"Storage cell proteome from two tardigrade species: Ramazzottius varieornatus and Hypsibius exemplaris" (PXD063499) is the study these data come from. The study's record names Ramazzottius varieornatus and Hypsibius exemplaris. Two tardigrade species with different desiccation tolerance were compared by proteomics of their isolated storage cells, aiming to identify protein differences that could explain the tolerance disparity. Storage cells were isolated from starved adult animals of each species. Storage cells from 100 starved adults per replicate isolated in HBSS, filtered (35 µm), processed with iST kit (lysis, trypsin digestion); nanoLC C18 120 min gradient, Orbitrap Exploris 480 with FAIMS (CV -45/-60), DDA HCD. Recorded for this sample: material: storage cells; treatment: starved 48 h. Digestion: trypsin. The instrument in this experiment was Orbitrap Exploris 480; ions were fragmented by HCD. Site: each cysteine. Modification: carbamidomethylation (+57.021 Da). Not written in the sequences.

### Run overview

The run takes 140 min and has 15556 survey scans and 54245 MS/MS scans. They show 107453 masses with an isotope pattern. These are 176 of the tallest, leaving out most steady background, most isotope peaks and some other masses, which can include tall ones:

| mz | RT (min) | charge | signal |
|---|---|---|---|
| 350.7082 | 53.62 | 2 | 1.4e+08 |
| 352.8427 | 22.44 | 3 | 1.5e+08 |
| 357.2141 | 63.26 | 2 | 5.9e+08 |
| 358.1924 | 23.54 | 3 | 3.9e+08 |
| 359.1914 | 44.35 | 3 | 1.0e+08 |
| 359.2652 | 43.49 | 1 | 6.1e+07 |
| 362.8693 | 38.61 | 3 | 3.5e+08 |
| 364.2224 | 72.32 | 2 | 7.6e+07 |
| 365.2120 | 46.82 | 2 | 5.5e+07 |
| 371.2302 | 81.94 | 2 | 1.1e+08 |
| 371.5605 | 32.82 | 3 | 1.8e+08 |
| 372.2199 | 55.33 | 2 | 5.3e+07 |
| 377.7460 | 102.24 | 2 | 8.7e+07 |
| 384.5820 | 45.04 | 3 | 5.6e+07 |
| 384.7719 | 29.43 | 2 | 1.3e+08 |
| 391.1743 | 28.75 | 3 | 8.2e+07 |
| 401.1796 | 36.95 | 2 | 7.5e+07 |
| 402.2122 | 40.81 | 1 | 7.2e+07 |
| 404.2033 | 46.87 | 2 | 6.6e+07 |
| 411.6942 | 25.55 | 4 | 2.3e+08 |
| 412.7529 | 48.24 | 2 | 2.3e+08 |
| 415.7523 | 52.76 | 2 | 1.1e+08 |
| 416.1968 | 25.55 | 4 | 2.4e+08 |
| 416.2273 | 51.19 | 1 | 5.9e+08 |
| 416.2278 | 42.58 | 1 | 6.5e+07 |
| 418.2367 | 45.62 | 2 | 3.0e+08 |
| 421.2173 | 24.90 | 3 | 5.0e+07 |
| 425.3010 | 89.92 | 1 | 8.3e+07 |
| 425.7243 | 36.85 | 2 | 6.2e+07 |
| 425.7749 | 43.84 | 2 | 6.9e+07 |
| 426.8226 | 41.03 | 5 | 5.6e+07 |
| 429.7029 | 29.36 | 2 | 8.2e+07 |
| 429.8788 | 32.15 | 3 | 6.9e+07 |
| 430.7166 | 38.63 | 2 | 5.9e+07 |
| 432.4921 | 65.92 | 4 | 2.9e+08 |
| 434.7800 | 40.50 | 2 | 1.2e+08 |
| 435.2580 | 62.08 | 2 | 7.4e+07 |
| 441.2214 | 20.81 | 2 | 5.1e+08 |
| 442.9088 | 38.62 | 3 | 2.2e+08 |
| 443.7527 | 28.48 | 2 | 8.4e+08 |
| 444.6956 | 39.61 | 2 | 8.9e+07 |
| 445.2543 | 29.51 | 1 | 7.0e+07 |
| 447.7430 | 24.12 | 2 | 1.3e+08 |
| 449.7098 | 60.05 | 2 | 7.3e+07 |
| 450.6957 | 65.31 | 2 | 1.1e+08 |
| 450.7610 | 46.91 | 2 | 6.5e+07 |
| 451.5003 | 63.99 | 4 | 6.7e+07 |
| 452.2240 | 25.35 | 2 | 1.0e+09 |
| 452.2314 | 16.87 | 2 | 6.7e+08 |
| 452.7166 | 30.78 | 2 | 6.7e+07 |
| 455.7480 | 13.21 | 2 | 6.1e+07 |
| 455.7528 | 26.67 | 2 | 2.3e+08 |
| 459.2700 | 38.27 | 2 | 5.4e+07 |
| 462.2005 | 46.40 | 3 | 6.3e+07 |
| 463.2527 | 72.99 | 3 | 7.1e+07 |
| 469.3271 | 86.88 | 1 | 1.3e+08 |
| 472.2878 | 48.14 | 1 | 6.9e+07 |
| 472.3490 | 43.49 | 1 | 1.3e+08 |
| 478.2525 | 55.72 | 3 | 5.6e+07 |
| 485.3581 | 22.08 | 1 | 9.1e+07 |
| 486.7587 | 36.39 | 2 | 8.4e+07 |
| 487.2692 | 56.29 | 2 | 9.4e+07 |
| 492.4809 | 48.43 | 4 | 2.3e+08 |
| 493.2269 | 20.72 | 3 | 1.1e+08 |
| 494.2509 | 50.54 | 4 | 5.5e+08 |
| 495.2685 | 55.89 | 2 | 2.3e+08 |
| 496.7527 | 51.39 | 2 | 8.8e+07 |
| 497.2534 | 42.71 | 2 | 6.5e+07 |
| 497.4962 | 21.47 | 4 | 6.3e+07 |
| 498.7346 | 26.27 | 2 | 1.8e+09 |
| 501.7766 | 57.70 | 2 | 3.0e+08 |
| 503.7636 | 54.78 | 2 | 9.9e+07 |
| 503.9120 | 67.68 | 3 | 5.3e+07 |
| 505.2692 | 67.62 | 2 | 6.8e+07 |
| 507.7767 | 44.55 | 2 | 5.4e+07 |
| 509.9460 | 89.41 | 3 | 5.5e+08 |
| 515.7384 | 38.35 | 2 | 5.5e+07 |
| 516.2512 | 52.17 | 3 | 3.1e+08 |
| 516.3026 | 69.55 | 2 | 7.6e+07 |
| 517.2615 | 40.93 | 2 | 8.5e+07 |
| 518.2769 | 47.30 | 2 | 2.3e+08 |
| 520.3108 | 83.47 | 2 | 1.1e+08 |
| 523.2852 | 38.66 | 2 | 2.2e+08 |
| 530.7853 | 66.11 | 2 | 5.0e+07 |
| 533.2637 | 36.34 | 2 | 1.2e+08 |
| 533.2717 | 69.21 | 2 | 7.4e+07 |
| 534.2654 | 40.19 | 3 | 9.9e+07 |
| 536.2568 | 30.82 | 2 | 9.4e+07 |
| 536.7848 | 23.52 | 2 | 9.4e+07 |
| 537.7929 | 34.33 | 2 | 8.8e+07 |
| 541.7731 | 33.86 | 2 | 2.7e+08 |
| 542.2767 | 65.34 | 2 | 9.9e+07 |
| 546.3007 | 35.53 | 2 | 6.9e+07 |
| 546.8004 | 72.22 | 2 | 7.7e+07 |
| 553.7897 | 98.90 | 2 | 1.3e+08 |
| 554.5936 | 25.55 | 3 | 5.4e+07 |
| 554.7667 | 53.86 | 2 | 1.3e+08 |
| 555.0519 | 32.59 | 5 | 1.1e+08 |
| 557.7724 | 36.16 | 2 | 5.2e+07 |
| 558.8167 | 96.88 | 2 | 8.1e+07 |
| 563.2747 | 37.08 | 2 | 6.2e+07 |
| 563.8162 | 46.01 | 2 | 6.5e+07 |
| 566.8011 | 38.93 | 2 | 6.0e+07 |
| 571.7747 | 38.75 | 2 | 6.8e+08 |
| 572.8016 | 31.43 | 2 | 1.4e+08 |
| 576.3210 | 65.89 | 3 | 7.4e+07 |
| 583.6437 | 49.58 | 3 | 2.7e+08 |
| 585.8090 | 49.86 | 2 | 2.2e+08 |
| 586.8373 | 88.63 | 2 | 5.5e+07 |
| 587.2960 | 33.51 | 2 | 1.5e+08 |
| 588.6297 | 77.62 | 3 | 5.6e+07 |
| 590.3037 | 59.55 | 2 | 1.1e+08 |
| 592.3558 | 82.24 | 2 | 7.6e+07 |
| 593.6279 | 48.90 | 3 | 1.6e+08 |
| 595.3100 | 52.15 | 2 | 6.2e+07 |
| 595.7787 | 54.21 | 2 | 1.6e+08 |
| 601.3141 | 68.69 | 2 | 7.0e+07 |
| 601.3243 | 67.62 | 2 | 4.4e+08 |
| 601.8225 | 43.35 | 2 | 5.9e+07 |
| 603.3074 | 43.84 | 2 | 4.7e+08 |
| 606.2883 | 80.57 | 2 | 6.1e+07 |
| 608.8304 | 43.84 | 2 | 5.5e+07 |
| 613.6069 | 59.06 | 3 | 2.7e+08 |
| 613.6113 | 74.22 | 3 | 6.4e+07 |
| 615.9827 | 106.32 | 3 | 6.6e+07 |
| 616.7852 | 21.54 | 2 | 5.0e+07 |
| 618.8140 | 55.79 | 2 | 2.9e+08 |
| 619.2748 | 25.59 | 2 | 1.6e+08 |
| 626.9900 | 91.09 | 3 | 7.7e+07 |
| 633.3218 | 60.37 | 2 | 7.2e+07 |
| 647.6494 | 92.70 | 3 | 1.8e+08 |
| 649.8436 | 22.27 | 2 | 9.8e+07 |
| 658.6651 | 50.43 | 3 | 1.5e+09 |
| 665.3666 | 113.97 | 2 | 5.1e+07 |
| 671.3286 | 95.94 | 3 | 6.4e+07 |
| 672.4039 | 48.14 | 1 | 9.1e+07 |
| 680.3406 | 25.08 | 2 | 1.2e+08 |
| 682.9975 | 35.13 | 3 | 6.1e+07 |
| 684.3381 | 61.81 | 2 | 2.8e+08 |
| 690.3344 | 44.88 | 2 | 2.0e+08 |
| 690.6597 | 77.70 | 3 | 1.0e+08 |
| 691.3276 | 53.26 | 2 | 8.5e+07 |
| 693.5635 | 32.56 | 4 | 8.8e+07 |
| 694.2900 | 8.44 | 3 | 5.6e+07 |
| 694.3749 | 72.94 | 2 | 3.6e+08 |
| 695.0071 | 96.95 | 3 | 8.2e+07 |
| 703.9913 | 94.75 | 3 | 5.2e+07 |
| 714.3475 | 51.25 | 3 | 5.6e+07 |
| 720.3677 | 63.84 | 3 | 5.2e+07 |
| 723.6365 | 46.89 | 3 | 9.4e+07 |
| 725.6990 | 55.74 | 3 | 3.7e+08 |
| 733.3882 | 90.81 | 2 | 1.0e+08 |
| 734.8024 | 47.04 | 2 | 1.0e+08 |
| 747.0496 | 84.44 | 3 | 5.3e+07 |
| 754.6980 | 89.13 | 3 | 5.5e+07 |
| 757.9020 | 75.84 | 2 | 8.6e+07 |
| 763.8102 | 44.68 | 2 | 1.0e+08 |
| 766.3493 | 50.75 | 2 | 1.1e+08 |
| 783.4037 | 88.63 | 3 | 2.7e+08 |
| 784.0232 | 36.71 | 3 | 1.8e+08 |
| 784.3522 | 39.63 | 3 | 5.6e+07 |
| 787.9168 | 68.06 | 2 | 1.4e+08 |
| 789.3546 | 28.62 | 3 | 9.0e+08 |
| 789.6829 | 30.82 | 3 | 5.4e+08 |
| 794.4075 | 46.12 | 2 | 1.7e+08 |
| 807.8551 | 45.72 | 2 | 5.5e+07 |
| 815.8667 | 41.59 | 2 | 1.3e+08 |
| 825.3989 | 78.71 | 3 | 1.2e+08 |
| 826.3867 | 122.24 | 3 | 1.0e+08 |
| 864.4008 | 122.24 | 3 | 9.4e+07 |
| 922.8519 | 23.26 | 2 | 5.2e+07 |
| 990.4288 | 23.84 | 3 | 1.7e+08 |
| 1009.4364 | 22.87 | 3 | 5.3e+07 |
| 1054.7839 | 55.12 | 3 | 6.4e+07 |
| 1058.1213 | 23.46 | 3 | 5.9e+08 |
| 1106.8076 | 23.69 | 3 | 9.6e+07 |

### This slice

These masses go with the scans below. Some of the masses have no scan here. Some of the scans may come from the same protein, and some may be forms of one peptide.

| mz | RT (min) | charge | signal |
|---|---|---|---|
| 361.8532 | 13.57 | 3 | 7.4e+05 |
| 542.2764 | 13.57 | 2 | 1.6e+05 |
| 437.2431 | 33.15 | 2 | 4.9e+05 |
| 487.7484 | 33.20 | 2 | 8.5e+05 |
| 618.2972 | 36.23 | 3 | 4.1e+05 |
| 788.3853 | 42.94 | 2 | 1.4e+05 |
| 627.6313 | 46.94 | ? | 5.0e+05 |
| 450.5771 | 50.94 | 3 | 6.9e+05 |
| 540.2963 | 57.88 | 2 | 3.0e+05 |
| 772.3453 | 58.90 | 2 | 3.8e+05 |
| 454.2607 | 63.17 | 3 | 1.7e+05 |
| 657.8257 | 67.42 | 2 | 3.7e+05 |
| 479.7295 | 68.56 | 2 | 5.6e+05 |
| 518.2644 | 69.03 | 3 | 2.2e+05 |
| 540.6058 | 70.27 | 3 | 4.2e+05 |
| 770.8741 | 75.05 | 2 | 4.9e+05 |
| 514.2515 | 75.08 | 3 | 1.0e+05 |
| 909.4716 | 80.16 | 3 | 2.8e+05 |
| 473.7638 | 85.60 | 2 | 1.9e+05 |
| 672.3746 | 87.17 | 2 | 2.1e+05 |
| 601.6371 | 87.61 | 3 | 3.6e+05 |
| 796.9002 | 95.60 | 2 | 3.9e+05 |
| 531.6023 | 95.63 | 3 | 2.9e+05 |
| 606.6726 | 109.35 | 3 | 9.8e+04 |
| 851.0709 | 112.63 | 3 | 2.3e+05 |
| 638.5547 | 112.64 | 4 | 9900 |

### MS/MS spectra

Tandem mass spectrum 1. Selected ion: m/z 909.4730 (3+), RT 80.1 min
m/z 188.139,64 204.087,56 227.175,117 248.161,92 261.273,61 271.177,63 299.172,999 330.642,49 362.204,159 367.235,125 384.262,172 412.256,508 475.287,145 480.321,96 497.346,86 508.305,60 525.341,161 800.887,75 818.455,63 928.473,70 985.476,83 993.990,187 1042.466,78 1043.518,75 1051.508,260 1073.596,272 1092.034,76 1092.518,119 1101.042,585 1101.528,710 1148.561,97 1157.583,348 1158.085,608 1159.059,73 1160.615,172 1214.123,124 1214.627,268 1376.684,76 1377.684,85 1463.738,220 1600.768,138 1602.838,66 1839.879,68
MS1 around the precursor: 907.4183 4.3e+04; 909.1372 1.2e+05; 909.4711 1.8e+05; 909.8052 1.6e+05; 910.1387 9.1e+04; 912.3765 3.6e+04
Fragment matches: y2+ +TK (248.161), y3+ +N (362.204), y4+ +L (475.287), y7+ +TEI (818.455), y10+ +PGT (1073.596), y11+ +S (1160.615), y13+ +SE (1376.684), y14+ +S (1463.738), y15+ +H (1600.768), y15++ (800.887), y19++ (993.990), y20++ +D (1051.508), y21++ +V (1101.042), y22++ +I (1157.583), y23++ +L (1214.123), b3+ +LGQ (299.172), b4+ +L (412.256), b5+ +I (525.341), y19-NH3++ (985.476), y21-H2O++ (1092.034), y21-NH3++ (1092.518), y22-H2O++ (1148.561), b5-NH3+ (508.305), a3+ (271.177), a4+ (384.262), a5+ (497.346), LI internal (227.175), y22++ M+1 (1158.085), y23++ M+1 (1214.627), y13+ M+1 (1377.684)
Match: LGQLIVDGTEVHSSESPGTTEILNTK via the M+1 peak
Estimated confidence: 0.99
From: Laminin subunit alpha (RvY_12864-1, A0A1D1VTH3)

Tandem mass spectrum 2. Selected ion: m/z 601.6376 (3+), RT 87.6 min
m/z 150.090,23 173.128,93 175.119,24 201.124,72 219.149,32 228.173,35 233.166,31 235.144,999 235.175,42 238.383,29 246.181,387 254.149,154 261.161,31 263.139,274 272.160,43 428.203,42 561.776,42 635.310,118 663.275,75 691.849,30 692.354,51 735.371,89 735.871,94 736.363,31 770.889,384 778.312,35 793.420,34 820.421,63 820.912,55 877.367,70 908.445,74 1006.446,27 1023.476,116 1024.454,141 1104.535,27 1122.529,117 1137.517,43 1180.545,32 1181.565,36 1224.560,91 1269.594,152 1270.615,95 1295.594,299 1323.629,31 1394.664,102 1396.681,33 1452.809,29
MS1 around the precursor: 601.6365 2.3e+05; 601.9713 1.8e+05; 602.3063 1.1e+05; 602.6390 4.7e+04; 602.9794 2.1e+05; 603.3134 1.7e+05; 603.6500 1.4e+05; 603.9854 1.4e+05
Fragment matches: y2+ +VK (246.181), y6+ (793.420), y7+ +D (908.445), y8+ +D (1023.476), y9++ +V (561.776), y10++ +F (635.310), y11++ +L (691.849), y12++ +S (735.371), y13++ +A (770.889), y14++ +V (820.421), b2+ +YV (263.139), y2-H2O+ (228.173), y8-NH3+ (1006.446), y9-H2O+ (1104.535), a2+ (235.144), SL-CO internal (173.128), SL internal (201.124), LF-CO internal (233.166), ASL-H2O internal (254.149), LF internal (261.161), ASL internal (272.160), y12++ M+1 (735.871)
Match: YVASLFVDDRFEDVK
Estimated confidence: 0.99
From: Laminin subunit alpha (RvY_12864-1, A0A1D1VTH3)

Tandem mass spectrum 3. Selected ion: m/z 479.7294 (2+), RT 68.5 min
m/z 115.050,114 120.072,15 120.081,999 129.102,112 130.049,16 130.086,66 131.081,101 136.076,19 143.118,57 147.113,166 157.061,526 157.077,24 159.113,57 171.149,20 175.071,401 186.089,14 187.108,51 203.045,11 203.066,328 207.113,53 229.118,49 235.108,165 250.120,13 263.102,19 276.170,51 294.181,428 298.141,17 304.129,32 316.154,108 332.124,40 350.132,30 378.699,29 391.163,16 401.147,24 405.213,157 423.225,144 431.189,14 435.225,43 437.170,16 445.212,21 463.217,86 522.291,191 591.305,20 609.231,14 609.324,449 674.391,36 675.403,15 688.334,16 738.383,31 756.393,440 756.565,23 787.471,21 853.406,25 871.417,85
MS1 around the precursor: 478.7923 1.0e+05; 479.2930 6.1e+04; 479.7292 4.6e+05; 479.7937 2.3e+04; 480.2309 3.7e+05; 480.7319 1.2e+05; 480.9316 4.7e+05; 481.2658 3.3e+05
Fragment matches: y1+ +K (147.113), y2+ +F (294.181), y3+ +E (423.225), y4+ +V (522.291), y5+ +S (609.324), y6+ +F (756.393), y6++ (378.699), y7+ +D (871.417), b2+ +SD (203.066), b3+ +F (350.132), b4+ +S (437.170), y1-H2O+ (129.102), y1-NH3+ (130.086), y2-H2O+ (276.170), y3-H2O+ (405.213), y6-H2O+ (738.383), y7-H2O+ (853.406), b3-H2O+ (332.124), a2+ (175.071), SV-CO internal (159.113), SV internal (187.108), FS-CO internal (207.113), VE internal (229.118), FS internal (235.108), DF internal (263.102), FSVE internal (463.217), imm(F) (120.081)
Match: SDFSVEFK
Estimated confidence: 0.99
From: Laminin subunit alpha (RvY_12864-1, A0A1D1VTH3)

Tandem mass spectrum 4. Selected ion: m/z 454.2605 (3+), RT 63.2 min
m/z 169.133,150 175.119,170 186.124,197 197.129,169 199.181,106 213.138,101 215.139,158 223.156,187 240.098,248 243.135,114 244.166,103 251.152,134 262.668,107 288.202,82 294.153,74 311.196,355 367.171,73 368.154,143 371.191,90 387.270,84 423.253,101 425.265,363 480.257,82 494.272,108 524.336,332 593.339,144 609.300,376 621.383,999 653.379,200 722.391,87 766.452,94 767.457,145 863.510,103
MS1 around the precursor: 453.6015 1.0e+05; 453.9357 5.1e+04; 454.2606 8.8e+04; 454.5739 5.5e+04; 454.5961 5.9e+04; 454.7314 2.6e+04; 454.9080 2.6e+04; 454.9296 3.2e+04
Fragment matches: y1+ +R (175.119), y2+ +I (288.202), y3+ +H (425.265), y3++ (213.138), y4+ +V (524.336), y4++ (262.668), y5+ +P (621.383), y5++ (311.196), y7+ +EI (863.510), y7-H2O++ (423.253), b2-NH3+ (240.098), b3-H2O+ (367.171), b3-NH3+ (368.154), b4-H2O+ (480.257), b5-H2O+ (609.300), b6-H2O+ (722.391), PV-CO internal (169.133), PV internal (197.129), IE-CO internal (215.139), IE internal (243.135), QIE internal (371.191)
Match: QQQIEIPVHIR
Estimated confidence: 0.99
From: Laminin subunit alpha (RvY_12864-1, A0A1D1VTH3)
Likely also present: HLATAVIEHVLR (3+), giving b2+ (251.152), y3+ (387.270), b5+ (494.272), b6+ (593.339), y6+ (766.452)

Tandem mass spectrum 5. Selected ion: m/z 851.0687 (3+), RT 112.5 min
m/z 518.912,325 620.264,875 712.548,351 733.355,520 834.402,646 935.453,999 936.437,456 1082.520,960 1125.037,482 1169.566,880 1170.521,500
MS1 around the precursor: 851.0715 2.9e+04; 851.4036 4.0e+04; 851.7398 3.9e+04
Fragment matches: y5+ (620.264), y6+ +L (733.355), y7+ +T (834.402), y8+ +T (935.453), y10+ +SF (1169.566), b10+ (1082.520)
Match: TAASQLFFTDAQTSFTTLDDQSR
Estimated confidence: 0.90
From: Laminin subunit alpha (RvY_12864-1, A0A1D1VTH3)

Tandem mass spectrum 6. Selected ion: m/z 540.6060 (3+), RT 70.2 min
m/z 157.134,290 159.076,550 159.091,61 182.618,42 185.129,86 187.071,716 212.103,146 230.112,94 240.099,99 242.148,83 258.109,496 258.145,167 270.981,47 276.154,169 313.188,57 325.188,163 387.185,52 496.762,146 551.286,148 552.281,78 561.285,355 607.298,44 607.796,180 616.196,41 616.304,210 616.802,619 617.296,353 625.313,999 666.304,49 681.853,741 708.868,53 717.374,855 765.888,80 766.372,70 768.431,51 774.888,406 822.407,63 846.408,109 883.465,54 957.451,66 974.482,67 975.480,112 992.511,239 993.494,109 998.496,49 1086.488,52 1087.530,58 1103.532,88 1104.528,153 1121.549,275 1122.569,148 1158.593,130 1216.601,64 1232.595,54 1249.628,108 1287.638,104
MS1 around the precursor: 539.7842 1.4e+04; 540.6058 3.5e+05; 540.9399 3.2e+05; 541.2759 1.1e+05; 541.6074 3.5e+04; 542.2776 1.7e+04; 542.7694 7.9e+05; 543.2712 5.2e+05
Fragment matches: y2+ +EK (276.154), y4+ +FQ (551.286), y5+ +D (666.304), y6+ +R (822.407), y8+ +GI (992.511), y8++ (496.762), y9+ +E (1121.549), y9++ (561.285), y10+ +Q (1249.628), y10++ (625.313), y11++ +L (681.853), y12++ +A (717.374), y13++ +D (774.888), b2+ +AD (187.071), b3+ +A (258.109), b11+ (1216.601), y2-H2O+ (258.145), y3-NH3+ (387.185), y8-NH3+ (975.480), y9-H2O+ (1103.532), y9-NH3+ (1104.528), y9-H2O++ (552.281), y10-NH3+ (1232.595), y10-H2O++ (616.304), y10-NH3++ (616.802), y12-NH3++ (708.868), y13-H2O++ (765.888), y13-NH3++ (766.372), b3-H2O+ (240.099), a2+ (159.076), a3+ (230.112), AL-CO internal (157.134), AL internal (185.129), LQ internal (242.148), ALQ internal (313.188)
Match: ADALQEGIRDFQEK
Estimated confidence: 0.99
From: Laminin subunit alpha (RvY_12864-1, A0A1D1VTH3)

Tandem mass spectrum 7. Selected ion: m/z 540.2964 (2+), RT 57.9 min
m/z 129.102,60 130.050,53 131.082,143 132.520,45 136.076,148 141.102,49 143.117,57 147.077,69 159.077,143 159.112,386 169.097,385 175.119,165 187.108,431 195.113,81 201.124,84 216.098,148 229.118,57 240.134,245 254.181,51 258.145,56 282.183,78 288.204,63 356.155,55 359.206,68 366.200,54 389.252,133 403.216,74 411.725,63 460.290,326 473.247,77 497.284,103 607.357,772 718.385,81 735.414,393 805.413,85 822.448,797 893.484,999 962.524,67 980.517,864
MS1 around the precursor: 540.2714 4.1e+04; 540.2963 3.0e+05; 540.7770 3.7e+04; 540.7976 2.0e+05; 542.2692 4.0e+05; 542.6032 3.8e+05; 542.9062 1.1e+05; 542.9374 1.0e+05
Fragment matches: y1+ +R (175.119), y2+ +I (288.204), y3+ +T (389.252), y4+ +A (460.290), y5+ +F (607.357), y6+ +Q (735.414), y7+ +S (822.448), y7++ (411.725), y8+ +A (893.484), y9+ +S (980.517), b2+ +VS (187.108), b3+ +A (258.145), y6-NH3+ (718.385), y6-H2O++ (359.206), y7-NH3+ (805.413), y7-NH3++ (403.216), b2-H2O+ (169.097), b3-H2O+ (240.134), a2+ (159.112), SA-CO internal (131.082), SA internal (159.077), SQ internal (216.098)
Match: VSASQFATIR
Estimated confidence: 0.99
From: Laminin subunit alpha (RvY_12864-1, A0A1D1VTH3)

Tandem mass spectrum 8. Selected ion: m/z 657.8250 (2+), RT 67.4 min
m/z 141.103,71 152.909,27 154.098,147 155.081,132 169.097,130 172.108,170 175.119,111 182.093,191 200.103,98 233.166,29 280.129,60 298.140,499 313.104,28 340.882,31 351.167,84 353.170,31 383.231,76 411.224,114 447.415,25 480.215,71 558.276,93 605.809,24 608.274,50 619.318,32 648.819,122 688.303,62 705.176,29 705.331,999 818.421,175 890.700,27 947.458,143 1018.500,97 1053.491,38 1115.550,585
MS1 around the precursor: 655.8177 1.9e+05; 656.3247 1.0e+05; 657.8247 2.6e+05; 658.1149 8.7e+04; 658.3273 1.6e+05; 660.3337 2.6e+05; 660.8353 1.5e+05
Fragment matches: y1+ +R (175.119), y5+ (608.274), y6+ +P (705.331), y6++ (353.170), y7+ +I (818.421), y8+ +E (947.458), y9+ +A (1018.500), y10+ +P (1115.550), y10++ (558.276), b2+ +QA (200.103), y6-NH3+ (688.303), b2-H2O+ (182.093), b3-NH3+ (280.129), b4-NH3+ (351.167), b5-NH3+ (480.215), a2+ (172.108), precursor-H2O++ (648.819), AP-CO internal (141.103), PG internal (155.081), AP internal (169.097), PAE internal (298.140), PAEI internal (411.224)
Match: QAPAEIPGFNDR
Estimated confidence: 0.99
From: Laminin subunit alpha (RvY_12864-1, A0A1D1VTH3)

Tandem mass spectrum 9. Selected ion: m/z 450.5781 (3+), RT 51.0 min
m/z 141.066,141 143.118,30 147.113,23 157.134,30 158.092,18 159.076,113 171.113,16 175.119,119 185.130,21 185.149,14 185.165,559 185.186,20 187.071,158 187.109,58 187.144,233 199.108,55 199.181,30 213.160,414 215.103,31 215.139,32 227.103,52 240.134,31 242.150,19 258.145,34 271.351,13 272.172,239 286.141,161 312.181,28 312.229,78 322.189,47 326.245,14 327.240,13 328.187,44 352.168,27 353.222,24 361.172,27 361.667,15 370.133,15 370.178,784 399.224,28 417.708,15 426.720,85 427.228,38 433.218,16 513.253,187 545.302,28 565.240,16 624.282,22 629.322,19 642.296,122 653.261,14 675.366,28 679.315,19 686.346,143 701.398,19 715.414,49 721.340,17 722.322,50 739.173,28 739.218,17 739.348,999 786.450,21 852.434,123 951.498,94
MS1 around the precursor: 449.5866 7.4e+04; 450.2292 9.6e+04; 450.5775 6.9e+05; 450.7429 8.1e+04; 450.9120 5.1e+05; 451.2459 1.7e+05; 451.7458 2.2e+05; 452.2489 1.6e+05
Fragment matches: y1+ +R (175.119), y2+ +H (312.181), y4+ +SN (513.253), y5+ +E (642.296), y6+ +P (739.348), y6++ (370.178), y7+ +I (852.434), y7++ (426.720), y8+ +V (951.498), b2+ +AD (187.071), b3+ +V (286.141), b4+ +I (399.224), y1-NH3+ (158.092), y5-H2O+ (624.282), y6-H2O+ (721.340), y6-NH3+ (722.322), y6-H2O++ (361.172), y6-NH3++ (361.667), a2+ (159.076), a3+ (258.145), precursor++ (675.366), VI-CO internal (185.165), DV-CO internal (187.109), PE-CO internal (199.108), VI internal (213.160), DV internal (215.103), PE internal (227.103), VIV internal (312.229), IVI internal (326.245), DVI internal (328.187), PESNH internal (565.240)
Match: ADVIVIPESNHR
Estimated confidence: 0.99
From: Laminin subunit alpha (RvY_12864-1, A0A1D1VTH3)

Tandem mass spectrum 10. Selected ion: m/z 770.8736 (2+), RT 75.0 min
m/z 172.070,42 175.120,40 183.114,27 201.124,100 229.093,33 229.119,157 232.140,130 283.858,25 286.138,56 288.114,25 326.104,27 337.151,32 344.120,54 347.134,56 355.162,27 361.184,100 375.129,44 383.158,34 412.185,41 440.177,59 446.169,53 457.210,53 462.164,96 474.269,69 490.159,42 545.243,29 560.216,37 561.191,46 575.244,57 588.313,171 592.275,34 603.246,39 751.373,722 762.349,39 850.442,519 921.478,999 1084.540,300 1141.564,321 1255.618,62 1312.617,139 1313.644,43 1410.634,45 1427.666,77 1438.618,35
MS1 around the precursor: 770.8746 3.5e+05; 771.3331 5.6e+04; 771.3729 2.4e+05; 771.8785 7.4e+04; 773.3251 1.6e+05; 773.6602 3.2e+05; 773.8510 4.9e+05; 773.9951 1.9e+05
Fragment matches: y1+ +R (175.120), y2+ +G (232.140), y3+ +E (361.184), y4+ +L (474.269), y5+ +N (588.313), y6+ +Y (751.373), y7+ +V (850.442), y8+ +A (921.478), y9+ +Y (1084.540), y10+ +G (1141.564), y11+ +N (1255.618), y12+ +G (1312.617), y13+ +D (1427.666), b2+ +LD (229.119), b3+ +G (286.138), b5+ +NG (457.210), y13-NH3+ (1410.634), b4-NH3+ (383.158), b5-NH3+ (440.177), b6-NH3+ (603.246), a2+ (201.124), precursor-NH3++ (762.349), GN internal (172.070), GNG internal (229.093), DGNG internal (344.120)
Match: LDGNGYAVYNLEGR
Estimated confidence: 0.99
From: Laminin subunit alpha (RvY_12864-1, A0A1D1VTH3)

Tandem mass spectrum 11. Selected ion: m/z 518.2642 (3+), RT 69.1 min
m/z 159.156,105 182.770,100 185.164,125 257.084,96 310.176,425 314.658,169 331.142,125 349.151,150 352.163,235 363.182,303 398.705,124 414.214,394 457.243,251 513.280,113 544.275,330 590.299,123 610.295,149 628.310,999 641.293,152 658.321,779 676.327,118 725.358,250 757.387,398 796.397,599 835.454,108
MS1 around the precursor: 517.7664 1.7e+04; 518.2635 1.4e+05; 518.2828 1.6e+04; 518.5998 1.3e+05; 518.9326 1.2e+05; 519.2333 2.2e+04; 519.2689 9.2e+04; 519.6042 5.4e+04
Fragment matches: y2+ +YK (310.176), y3+ +F (457.243), y4+ +S (544.275), y5+ +N (658.321), y6+ +V (757.387), b3+ +YIH (414.214), b4+ +V (513.280), b5+ +D (628.310), b5++ (314.658), b6+ +P (725.358), b6++ (363.182), b7+ +A (796.397), b7++ (398.705), y5-NH3+ (641.293), b5-H2O+ (610.295), NSF-H2O internal (331.142), NSF internal (349.151), HVD internal (352.163)
Match: YIHVDPAVNSFYK
Estimated confidence: 0.99
From: Laminin subunit alpha (RvY_12864-1, A0A1D1VTH3)

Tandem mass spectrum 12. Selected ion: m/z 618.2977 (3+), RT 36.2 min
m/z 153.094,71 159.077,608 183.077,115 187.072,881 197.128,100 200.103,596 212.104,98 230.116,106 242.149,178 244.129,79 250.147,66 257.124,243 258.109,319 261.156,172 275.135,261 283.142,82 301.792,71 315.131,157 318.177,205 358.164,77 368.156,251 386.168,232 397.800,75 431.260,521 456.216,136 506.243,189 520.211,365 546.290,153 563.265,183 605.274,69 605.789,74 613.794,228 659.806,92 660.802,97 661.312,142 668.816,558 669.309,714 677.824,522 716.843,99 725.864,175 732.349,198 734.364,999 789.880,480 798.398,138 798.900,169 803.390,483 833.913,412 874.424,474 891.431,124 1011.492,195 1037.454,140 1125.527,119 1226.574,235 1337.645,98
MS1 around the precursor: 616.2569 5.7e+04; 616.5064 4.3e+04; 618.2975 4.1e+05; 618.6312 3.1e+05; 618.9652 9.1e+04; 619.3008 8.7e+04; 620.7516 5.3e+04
Fragment matches: y2+ +NK (261.156), y3+ +G (318.177), y4+ +L (431.260), y5+ +D (546.290), y6+ +D (661.312), y7+ +A (732.349), y8+ +A (803.390), y9+ +A (874.424), y10+ +H (1011.492), y10++ (506.243), y11+ +N (1125.527), y11++ (563.265), y12+ +T (1226.574), y12++ (613.794), y13++ +Q (677.824), y14++ +I (734.364), y15++ +Q (798.398), y16++ +A (833.913), y17++ +D (891.431), b2+ +AD (187.072), b3+ +A (258.109), b4+ +Q (386.168), y2-NH3+ (244.129), y7-NH3++ (358.164), y12-NH3++ (605.274), y13-H2O++ (668.816), y13-NH3++ (669.309), y15-NH3++ (789.880), b4-H2O+ (368.156), a2+ (159.077), a3+ (230.116), AQ internal (200.103), QI internal (242.149), DAQ internal (315.131), y15++ M+1 (798.900)
Match: ADAQIQTNHAAADDLGNK
Estimated confidence: 0.99
From: Laminin subunit alpha (RvY_12864-1, A0A1D1VTH3)

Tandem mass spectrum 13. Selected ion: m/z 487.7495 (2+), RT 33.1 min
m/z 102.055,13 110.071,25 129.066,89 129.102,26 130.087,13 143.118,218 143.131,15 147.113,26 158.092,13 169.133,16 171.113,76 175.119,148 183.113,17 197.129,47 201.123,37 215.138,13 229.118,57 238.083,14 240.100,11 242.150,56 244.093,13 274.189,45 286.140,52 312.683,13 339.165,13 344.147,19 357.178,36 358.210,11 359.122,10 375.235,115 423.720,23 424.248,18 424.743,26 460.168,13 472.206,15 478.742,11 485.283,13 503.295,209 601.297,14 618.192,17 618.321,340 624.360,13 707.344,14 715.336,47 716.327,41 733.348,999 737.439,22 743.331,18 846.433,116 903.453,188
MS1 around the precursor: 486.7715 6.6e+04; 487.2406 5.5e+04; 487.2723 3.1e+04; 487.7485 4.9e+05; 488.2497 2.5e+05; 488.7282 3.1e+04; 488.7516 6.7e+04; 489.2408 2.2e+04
Fragment matches: y1+ +R (175.119), y2+ +V (274.189), y3+ +T (375.235), y4+ +Q (503.295), y5+ +D (618.321), y6+ +D (733.348), y7+ +L (846.433), y7++ (423.720), y8+ +G (903.453), b2+ +AG (129.066), b3+ +L (242.150), b4+ +D (357.178), b5+ +D (472.206), y1-NH3+ (158.092), y3-NH3+ (358.210), y4-H2O+ (485.283), y5-NH3+ (601.297), y6-H2O+ (715.336), y6-NH3+ (716.327), b4-H2O+ (339.165), precursor-H2O++ (478.742), GL-CO internal (143.118), GL internal (171.113), TV-H2O internal (183.113), TV internal (201.123), LD internal (229.118), DQ internal (244.093), GLD internal (286.140), LDD internal (344.147), DDQ internal (359.122), DDQT internal (460.168)
Match: AGLDDQTVR
Estimated confidence: 0.99
From: Laminin subunit alpha (RvY_12864-1, A0A1D1VTH3)

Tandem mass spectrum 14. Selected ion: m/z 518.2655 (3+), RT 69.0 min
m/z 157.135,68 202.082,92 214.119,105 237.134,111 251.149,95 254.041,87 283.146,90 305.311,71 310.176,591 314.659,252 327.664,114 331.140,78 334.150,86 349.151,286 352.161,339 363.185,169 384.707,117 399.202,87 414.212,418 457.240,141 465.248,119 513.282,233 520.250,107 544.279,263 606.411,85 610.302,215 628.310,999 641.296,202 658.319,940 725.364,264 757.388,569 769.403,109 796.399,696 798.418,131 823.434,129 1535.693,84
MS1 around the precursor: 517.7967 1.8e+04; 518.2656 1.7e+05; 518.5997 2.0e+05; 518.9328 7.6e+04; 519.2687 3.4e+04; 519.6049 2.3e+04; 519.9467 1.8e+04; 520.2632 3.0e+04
Same precursor as scan 11 and at about the same time. Recurring here: that scan's b6+, b6++, b7+, y2+, y3+, y4+, y5+ and y6+.
Fragment matches: y2+ +YK (310.176), y3+ +F (457.240), y4+ +S (544.279), y5+ +N (658.319), y6+ +V (757.388), b3+ +YIH (414.212), b4+ +V (513.282), b5+ +D (628.310), b5++ (314.659), b6+ +P (725.364), b6++ (363.185), b7+ +A (796.399), y5-NH3+ (641.296), b5-H2O+ (610.302), NS internal (202.082), VN internal (214.119), HV internal (237.134), IH internal (251.149), NSF-H2O internal (331.140), NSF internal (349.151), HVD internal (352.161), IHVD internal (465.248)
Match: YIHVDPAVNSFYK
Estimated confidence: 0.99
From: Laminin subunit alpha (RvY_12864-1, A0A1D1VTH3)

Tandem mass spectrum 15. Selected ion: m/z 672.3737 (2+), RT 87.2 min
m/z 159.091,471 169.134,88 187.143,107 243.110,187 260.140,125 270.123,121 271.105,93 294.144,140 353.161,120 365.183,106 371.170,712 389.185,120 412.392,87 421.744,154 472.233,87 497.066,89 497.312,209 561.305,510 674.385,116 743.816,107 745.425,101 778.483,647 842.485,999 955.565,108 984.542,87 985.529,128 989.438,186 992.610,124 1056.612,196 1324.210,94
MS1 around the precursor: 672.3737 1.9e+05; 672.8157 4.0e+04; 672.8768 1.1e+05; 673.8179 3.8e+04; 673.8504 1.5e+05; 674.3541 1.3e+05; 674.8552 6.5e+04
Fragment matches: y2+ +M[+15.9949]K (294.144), y3+ +A (365.183), y5+ +PV (561.305), y6+ +L (674.385), y7+ +A (745.425), y8+ +P (842.485), y8++ (421.744), y9+ +L (955.565), y10+ +T (1056.612), b3+ +WTT (389.185), y8-CH4SO+ (778.483), y10-CH4SO+ (992.610), b2-H2O+ (270.123), b3-H2O+ (371.170), a2+ (260.140), imm(W) (159.091)
Match: WTTLPALPVAM[+15.9949]K
Estimated confidence: 0.99
From: Laminin subunit alpha (RvY_12864-1, A0A1D1VTH3)

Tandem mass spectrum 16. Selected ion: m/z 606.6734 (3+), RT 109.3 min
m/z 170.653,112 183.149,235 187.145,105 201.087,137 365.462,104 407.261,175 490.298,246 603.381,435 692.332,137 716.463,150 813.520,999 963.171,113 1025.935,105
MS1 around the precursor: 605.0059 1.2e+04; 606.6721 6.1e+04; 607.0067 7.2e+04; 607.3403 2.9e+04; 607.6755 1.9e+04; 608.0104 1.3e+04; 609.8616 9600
Fragment matches: y4+ (490.298), y5+ +L (603.381), y6+ +I (716.463), y7+ +P (813.520), y7++ (407.261), b6+ (692.332), AE internal (201.087)
Match: VQESTFLAEPILTTLR
Estimated confidence: 0.90
From: Laminin subunit alpha (RvY_12864-1, A0A1D1VTH3)

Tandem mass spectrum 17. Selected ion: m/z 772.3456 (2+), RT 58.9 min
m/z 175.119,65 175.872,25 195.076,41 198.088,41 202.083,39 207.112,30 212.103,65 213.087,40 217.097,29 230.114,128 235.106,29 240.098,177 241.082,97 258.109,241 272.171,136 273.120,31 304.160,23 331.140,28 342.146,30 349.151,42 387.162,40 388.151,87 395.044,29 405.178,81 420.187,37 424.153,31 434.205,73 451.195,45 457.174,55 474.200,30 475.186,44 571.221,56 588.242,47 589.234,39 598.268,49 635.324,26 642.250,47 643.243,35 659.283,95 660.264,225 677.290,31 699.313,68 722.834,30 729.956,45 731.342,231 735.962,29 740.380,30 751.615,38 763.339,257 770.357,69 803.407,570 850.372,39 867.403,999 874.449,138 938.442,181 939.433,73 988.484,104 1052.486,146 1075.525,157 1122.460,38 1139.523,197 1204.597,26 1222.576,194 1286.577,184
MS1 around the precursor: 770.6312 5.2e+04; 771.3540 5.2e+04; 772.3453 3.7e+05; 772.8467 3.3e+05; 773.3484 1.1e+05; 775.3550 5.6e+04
Fragment matches: y1+ +R (175.119), y2+ +E (304.160), y3+ +M[+15.9949] (451.195), y4+ +F (598.268), y5+ +T (699.313), y6+ +A (770.357), y7+ +P (867.403), y7++ (434.205), y8+ +A (938.442), y9+ +N (1052.486), y10+ +S (1139.523), y11+ +F (1286.577), b2+ +QE (258.109), b3+ +F (405.178), b6+ +SNA (677.290), y7-CH4SO+ (803.407), y7-NH3+ (850.372), y8-CH4SO+ (874.449), y9-CH4SO+ (988.484), y10-CH4SO+ (1075.525), b2-H2O+ (240.098), b2-NH3+ (241.082), b3-NH3+ (388.151), b4-H2O+ (474.200), b4-NH3+ (475.186), b5-H2O+ (588.242), b6-H2O+ (659.283), b6-NH3+ (660.264), a2+ (230.114), precursor-H2O++ (763.339), SN internal (202.083), FS-CO internal (207.112), FS-H2O internal (217.097), FS internal (235.106), SNA internal (273.120), FSN-H2O internal (331.140), FSN internal (349.151), FSNA internal (420.187), FM[+15.9949]E internal (424.153)
Match: QEFSNAPATFM[+15.9949]ER
Estimated confidence: 0.99
From: Laminin subunit alpha (RvY_12864-1, A0A1D1VTH3)

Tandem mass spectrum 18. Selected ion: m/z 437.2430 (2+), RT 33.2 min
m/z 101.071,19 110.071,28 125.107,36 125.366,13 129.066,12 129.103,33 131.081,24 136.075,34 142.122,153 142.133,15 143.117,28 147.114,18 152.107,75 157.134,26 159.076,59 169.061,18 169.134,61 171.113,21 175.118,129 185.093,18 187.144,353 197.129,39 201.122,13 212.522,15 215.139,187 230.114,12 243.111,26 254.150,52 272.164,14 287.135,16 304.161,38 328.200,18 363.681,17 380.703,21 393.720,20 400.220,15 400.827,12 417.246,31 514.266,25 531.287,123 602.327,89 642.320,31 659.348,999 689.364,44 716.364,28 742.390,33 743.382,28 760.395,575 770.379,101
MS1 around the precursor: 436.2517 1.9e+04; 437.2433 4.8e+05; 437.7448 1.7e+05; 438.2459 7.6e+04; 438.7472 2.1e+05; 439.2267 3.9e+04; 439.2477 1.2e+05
Fragment matches: y1+ +R (175.118), y2+ +E (304.161), y3+ +L (417.246), y4+ +N (531.287), y5+ +A (602.327), y6+ +G (659.348), y7+ +T (760.395), y7++ (380.703), b2+ +LT (215.139), y2-NH3+ (287.135), y3-NH3+ (400.220), y4-NH3+ (514.266), y6-NH3+ (642.320), y7-H2O+ (742.390), b2-H2O+ (197.129), b3-H2O+ (254.150), a2+ (187.144), GA-CO internal (101.071), GA internal (129.066), TG-CO internal (131.081), TG internal (159.076), TGA internal (230.114), GAN internal (243.111)
Match: LTGANLER
Estimated confidence: 0.99
From: Laminin subunit alpha (RvY_12864-1, A0A1D1VTH3)

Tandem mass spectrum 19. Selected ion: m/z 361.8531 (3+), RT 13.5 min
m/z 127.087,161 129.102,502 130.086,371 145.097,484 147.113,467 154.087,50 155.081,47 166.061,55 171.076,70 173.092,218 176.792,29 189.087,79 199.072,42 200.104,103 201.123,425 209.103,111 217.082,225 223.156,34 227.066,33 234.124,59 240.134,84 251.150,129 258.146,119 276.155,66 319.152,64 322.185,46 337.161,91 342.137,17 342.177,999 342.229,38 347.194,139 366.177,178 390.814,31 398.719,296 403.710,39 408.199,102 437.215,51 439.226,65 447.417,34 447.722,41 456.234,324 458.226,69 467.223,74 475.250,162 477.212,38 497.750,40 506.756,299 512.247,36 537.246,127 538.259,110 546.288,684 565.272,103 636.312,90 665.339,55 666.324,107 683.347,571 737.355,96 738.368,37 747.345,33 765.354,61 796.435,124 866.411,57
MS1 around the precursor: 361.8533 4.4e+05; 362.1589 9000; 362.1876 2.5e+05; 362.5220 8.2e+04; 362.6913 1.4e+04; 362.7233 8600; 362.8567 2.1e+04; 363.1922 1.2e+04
Fragment matches: y1+ +K (147.113), y2+ +E (276.155), y3+ +A (347.194), y4+ +Q (475.250), y5+ +A (546.288), y6+ +H (683.347), y6++ (342.177), y7+ +I (796.435), y7++ (398.719), y8++ +D (456.234), y9++ +T (506.756), b2+ +AT (173.092), b5+ +DIH (538.259), b7+ +AQ (737.355), y1-H2O+ (129.102), y1-NH3+ (130.086), y2-H2O+ (258.146), y4-NH3+ (458.226), y6-H2O+ (665.339), y6-NH3+ (666.324), y8-NH3++ (447.722), y9-H2O++ (497.750), b2-H2O+ (155.081), a2+ (145.097), TD-CO internal (189.087), TD-H2O internal (199.072), AQ internal (200.104), HA internal (209.103), TD internal (217.082), IH-CO internal (223.156), IH internal (251.150), IHA internal (322.185), HAQ internal (337.161), DIH internal (366.177), HAQA internal (408.199), DIHA internal (437.215), TDIH internal (467.223)
Match: ATDIHAQAEK
Estimated confidence: 0.99
From: Laminin subunit alpha (RvY_12864-1, A0A1D1VTH3)

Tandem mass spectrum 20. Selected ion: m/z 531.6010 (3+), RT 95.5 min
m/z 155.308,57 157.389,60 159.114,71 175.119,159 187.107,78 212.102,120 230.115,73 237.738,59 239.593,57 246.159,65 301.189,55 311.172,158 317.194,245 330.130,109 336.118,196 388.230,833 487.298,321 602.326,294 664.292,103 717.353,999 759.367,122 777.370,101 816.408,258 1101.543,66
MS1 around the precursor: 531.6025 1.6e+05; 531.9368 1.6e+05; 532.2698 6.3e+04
Fragment matches: y1+ +R (175.119), y2+ +A (246.159), y3+ +A (317.194), y4+ +A (388.230), y5+ +V (487.298), y6+ +D (602.326), y7+ +D (717.353), y8+ +V (816.408), y11+ +GDI (1101.543), b3+ +AAS (230.115), b7+ (664.292), b8+ +I (777.370), b3-H2O+ (212.102), b4-H2O+ (311.172), b8-H2O+ (759.367), SV-CO internal (159.114), SV internal (187.107), VDD internal (330.130), YGD internal (336.118)
Match: AASVYGDIVDDVAAAR
Estimated confidence: 0.99
From: Laminin subunit alpha (RvY_12864-1, A0A1D1VTH3)

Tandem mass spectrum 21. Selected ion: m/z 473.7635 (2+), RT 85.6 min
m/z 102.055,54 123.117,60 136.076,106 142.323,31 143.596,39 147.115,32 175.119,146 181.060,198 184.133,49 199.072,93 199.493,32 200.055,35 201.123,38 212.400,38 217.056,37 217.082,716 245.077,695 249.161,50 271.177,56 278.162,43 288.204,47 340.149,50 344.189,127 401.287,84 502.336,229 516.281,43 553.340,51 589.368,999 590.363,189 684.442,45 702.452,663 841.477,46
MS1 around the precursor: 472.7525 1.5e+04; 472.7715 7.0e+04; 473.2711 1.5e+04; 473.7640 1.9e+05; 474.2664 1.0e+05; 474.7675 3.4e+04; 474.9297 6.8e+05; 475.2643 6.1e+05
Fragment matches: y1+ +R (175.119), y2+ +L (288.204), y3+ +L (401.287), y4+ +T (502.336), y5+ +S (589.368), y6+ +L (702.452), b2+ +DE (245.077), y2-NH3+ (271.177), y6-H2O+ (684.442), b3-H2O+ (340.149), a2+ (217.082), LS internal (201.123), imm(E) (102.055)
Match: DELSTLLR
Estimated confidence: 0.99
From: Laminin subunit alpha (RvY_12864-1, A0A1D1VTH3)

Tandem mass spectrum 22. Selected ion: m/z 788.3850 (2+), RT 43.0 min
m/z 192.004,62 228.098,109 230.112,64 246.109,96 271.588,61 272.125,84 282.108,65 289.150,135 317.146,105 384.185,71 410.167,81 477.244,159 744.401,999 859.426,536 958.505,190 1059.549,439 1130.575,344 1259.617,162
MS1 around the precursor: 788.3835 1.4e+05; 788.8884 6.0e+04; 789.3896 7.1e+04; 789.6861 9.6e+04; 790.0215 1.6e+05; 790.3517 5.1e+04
Fragment matches: y4+ (477.244), y7+ +PAV (744.401), y8+ +D (859.426), y9+ +V (958.505), y10+ +T (1059.549), y11+ +A (1130.575), y12+ +E (1259.617), b3+ +STG (246.109), b4+ +A (317.146), b3-H2O+ (228.098), a4+ (289.150), TGA internal (230.112), AEA internal (272.125)
Match: STGAEATVDPAVTSNR
Estimated confidence: 0.99
From: Laminin subunit alpha (RvY_12864-1, A0A1D1VTH3)

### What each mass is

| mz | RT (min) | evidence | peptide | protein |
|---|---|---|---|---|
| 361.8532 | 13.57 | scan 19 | ATDIHAQAEK | Laminin subunit alpha (A0A1D1VTH3) |
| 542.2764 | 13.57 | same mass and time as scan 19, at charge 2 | ATDIHAQAEK | Laminin subunit alpha (A0A1D1VTH3) |
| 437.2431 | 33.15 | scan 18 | LTGANLER | Laminin subunit alpha (A0A1D1VTH3) |
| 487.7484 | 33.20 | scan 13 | AGLDDQTVR | Laminin subunit alpha (A0A1D1VTH3) |
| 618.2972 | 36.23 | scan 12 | ADAQIQTNHAAADDLGNK | Laminin subunit alpha (A0A1D1VTH3) |
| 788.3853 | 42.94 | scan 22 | STGAEATVDPAVTSNR | Laminin subunit alpha (A0A1D1VTH3) |
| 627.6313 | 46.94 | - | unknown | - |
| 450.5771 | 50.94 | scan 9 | ADVIVIPESNHR | Laminin subunit alpha (A0A1D1VTH3) |
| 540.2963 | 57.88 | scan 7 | VSASQFATIR | Laminin subunit alpha (A0A1D1VTH3) |
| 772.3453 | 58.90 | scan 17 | QEFSNAPATFM[+15.9949]ER | Laminin subunit alpha (A0A1D1VTH3) |
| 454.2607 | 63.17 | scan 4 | QQQIEIPVHIR | Laminin subunit alpha (A0A1D1VTH3) |
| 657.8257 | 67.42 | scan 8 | QAPAEIPGFNDR | Laminin subunit alpha (A0A1D1VTH3) |
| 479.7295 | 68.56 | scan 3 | SDFSVEFK | Laminin subunit alpha (A0A1D1VTH3) |
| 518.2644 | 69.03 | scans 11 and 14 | YIHVDPAVNSFYK | Laminin subunit alpha (A0A1D1VTH3) |
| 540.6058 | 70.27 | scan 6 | ADALQEGIRDFQEK | Laminin subunit alpha (A0A1D1VTH3) |
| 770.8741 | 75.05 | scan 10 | LDGNGYAVYNLEGR | Laminin subunit alpha (A0A1D1VTH3) |
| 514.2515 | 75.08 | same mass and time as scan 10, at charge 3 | LDGNGYAVYNLEGR | Laminin subunit alpha (A0A1D1VTH3) |
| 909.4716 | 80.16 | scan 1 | LGQLIVDGTEVHSSESPGTTEILNTK via the M+1 peak | Laminin subunit alpha (A0A1D1VTH3) |
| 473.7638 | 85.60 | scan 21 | DELSTLLR | Laminin subunit alpha (A0A1D1VTH3) |
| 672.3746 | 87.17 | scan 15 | WTTLPALPVAM[+15.9949]K | Laminin subunit alpha (A0A1D1VTH3) |
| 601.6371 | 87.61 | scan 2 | YVASLFVDDRFEDVK | Laminin subunit alpha (A0A1D1VTH3) |
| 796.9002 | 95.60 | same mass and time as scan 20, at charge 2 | AASVYGDIVDDVAAAR | Laminin subunit alpha (A0A1D1VTH3) |
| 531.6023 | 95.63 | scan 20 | AASVYGDIVDDVAAAR | Laminin subunit alpha (A0A1D1VTH3) |
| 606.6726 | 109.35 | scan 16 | VQESTFLAEPILTTLR | Laminin subunit alpha (A0A1D1VTH3) |
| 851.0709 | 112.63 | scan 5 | TAASQLFFTDAQTSFTTLDDQSR | Laminin subunit alpha (A0A1D1VTH3) |
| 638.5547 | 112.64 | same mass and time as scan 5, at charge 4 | TAASQLFFTDAQTSFTTLDDQSR | Laminin subunit alpha (A0A1D1VTH3) |

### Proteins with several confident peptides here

- Scans 1, 2, 3, 4, 5, 6, 7, 8, 9, 10, 11, 12, 13, 14, 15, 16, 17, 18, 19, 20, 21 and 22: 21 peptides of Laminin subunit alpha (RvY_12864-1, A0A1D1VTH3). These scans cover residues 55-62, 872-882, 903-914, 1008-1020, 1595-1622, 2128-2137, 2204-2211, 2242-2257, 2296-2309, 2363-2385, 2446-2461, 2551-2559, 2567-2576, 2610-2621, 2625-2642, 2883-2896, 3370-3390, 3456-3481 and 3636-3650 of its 3718 residues.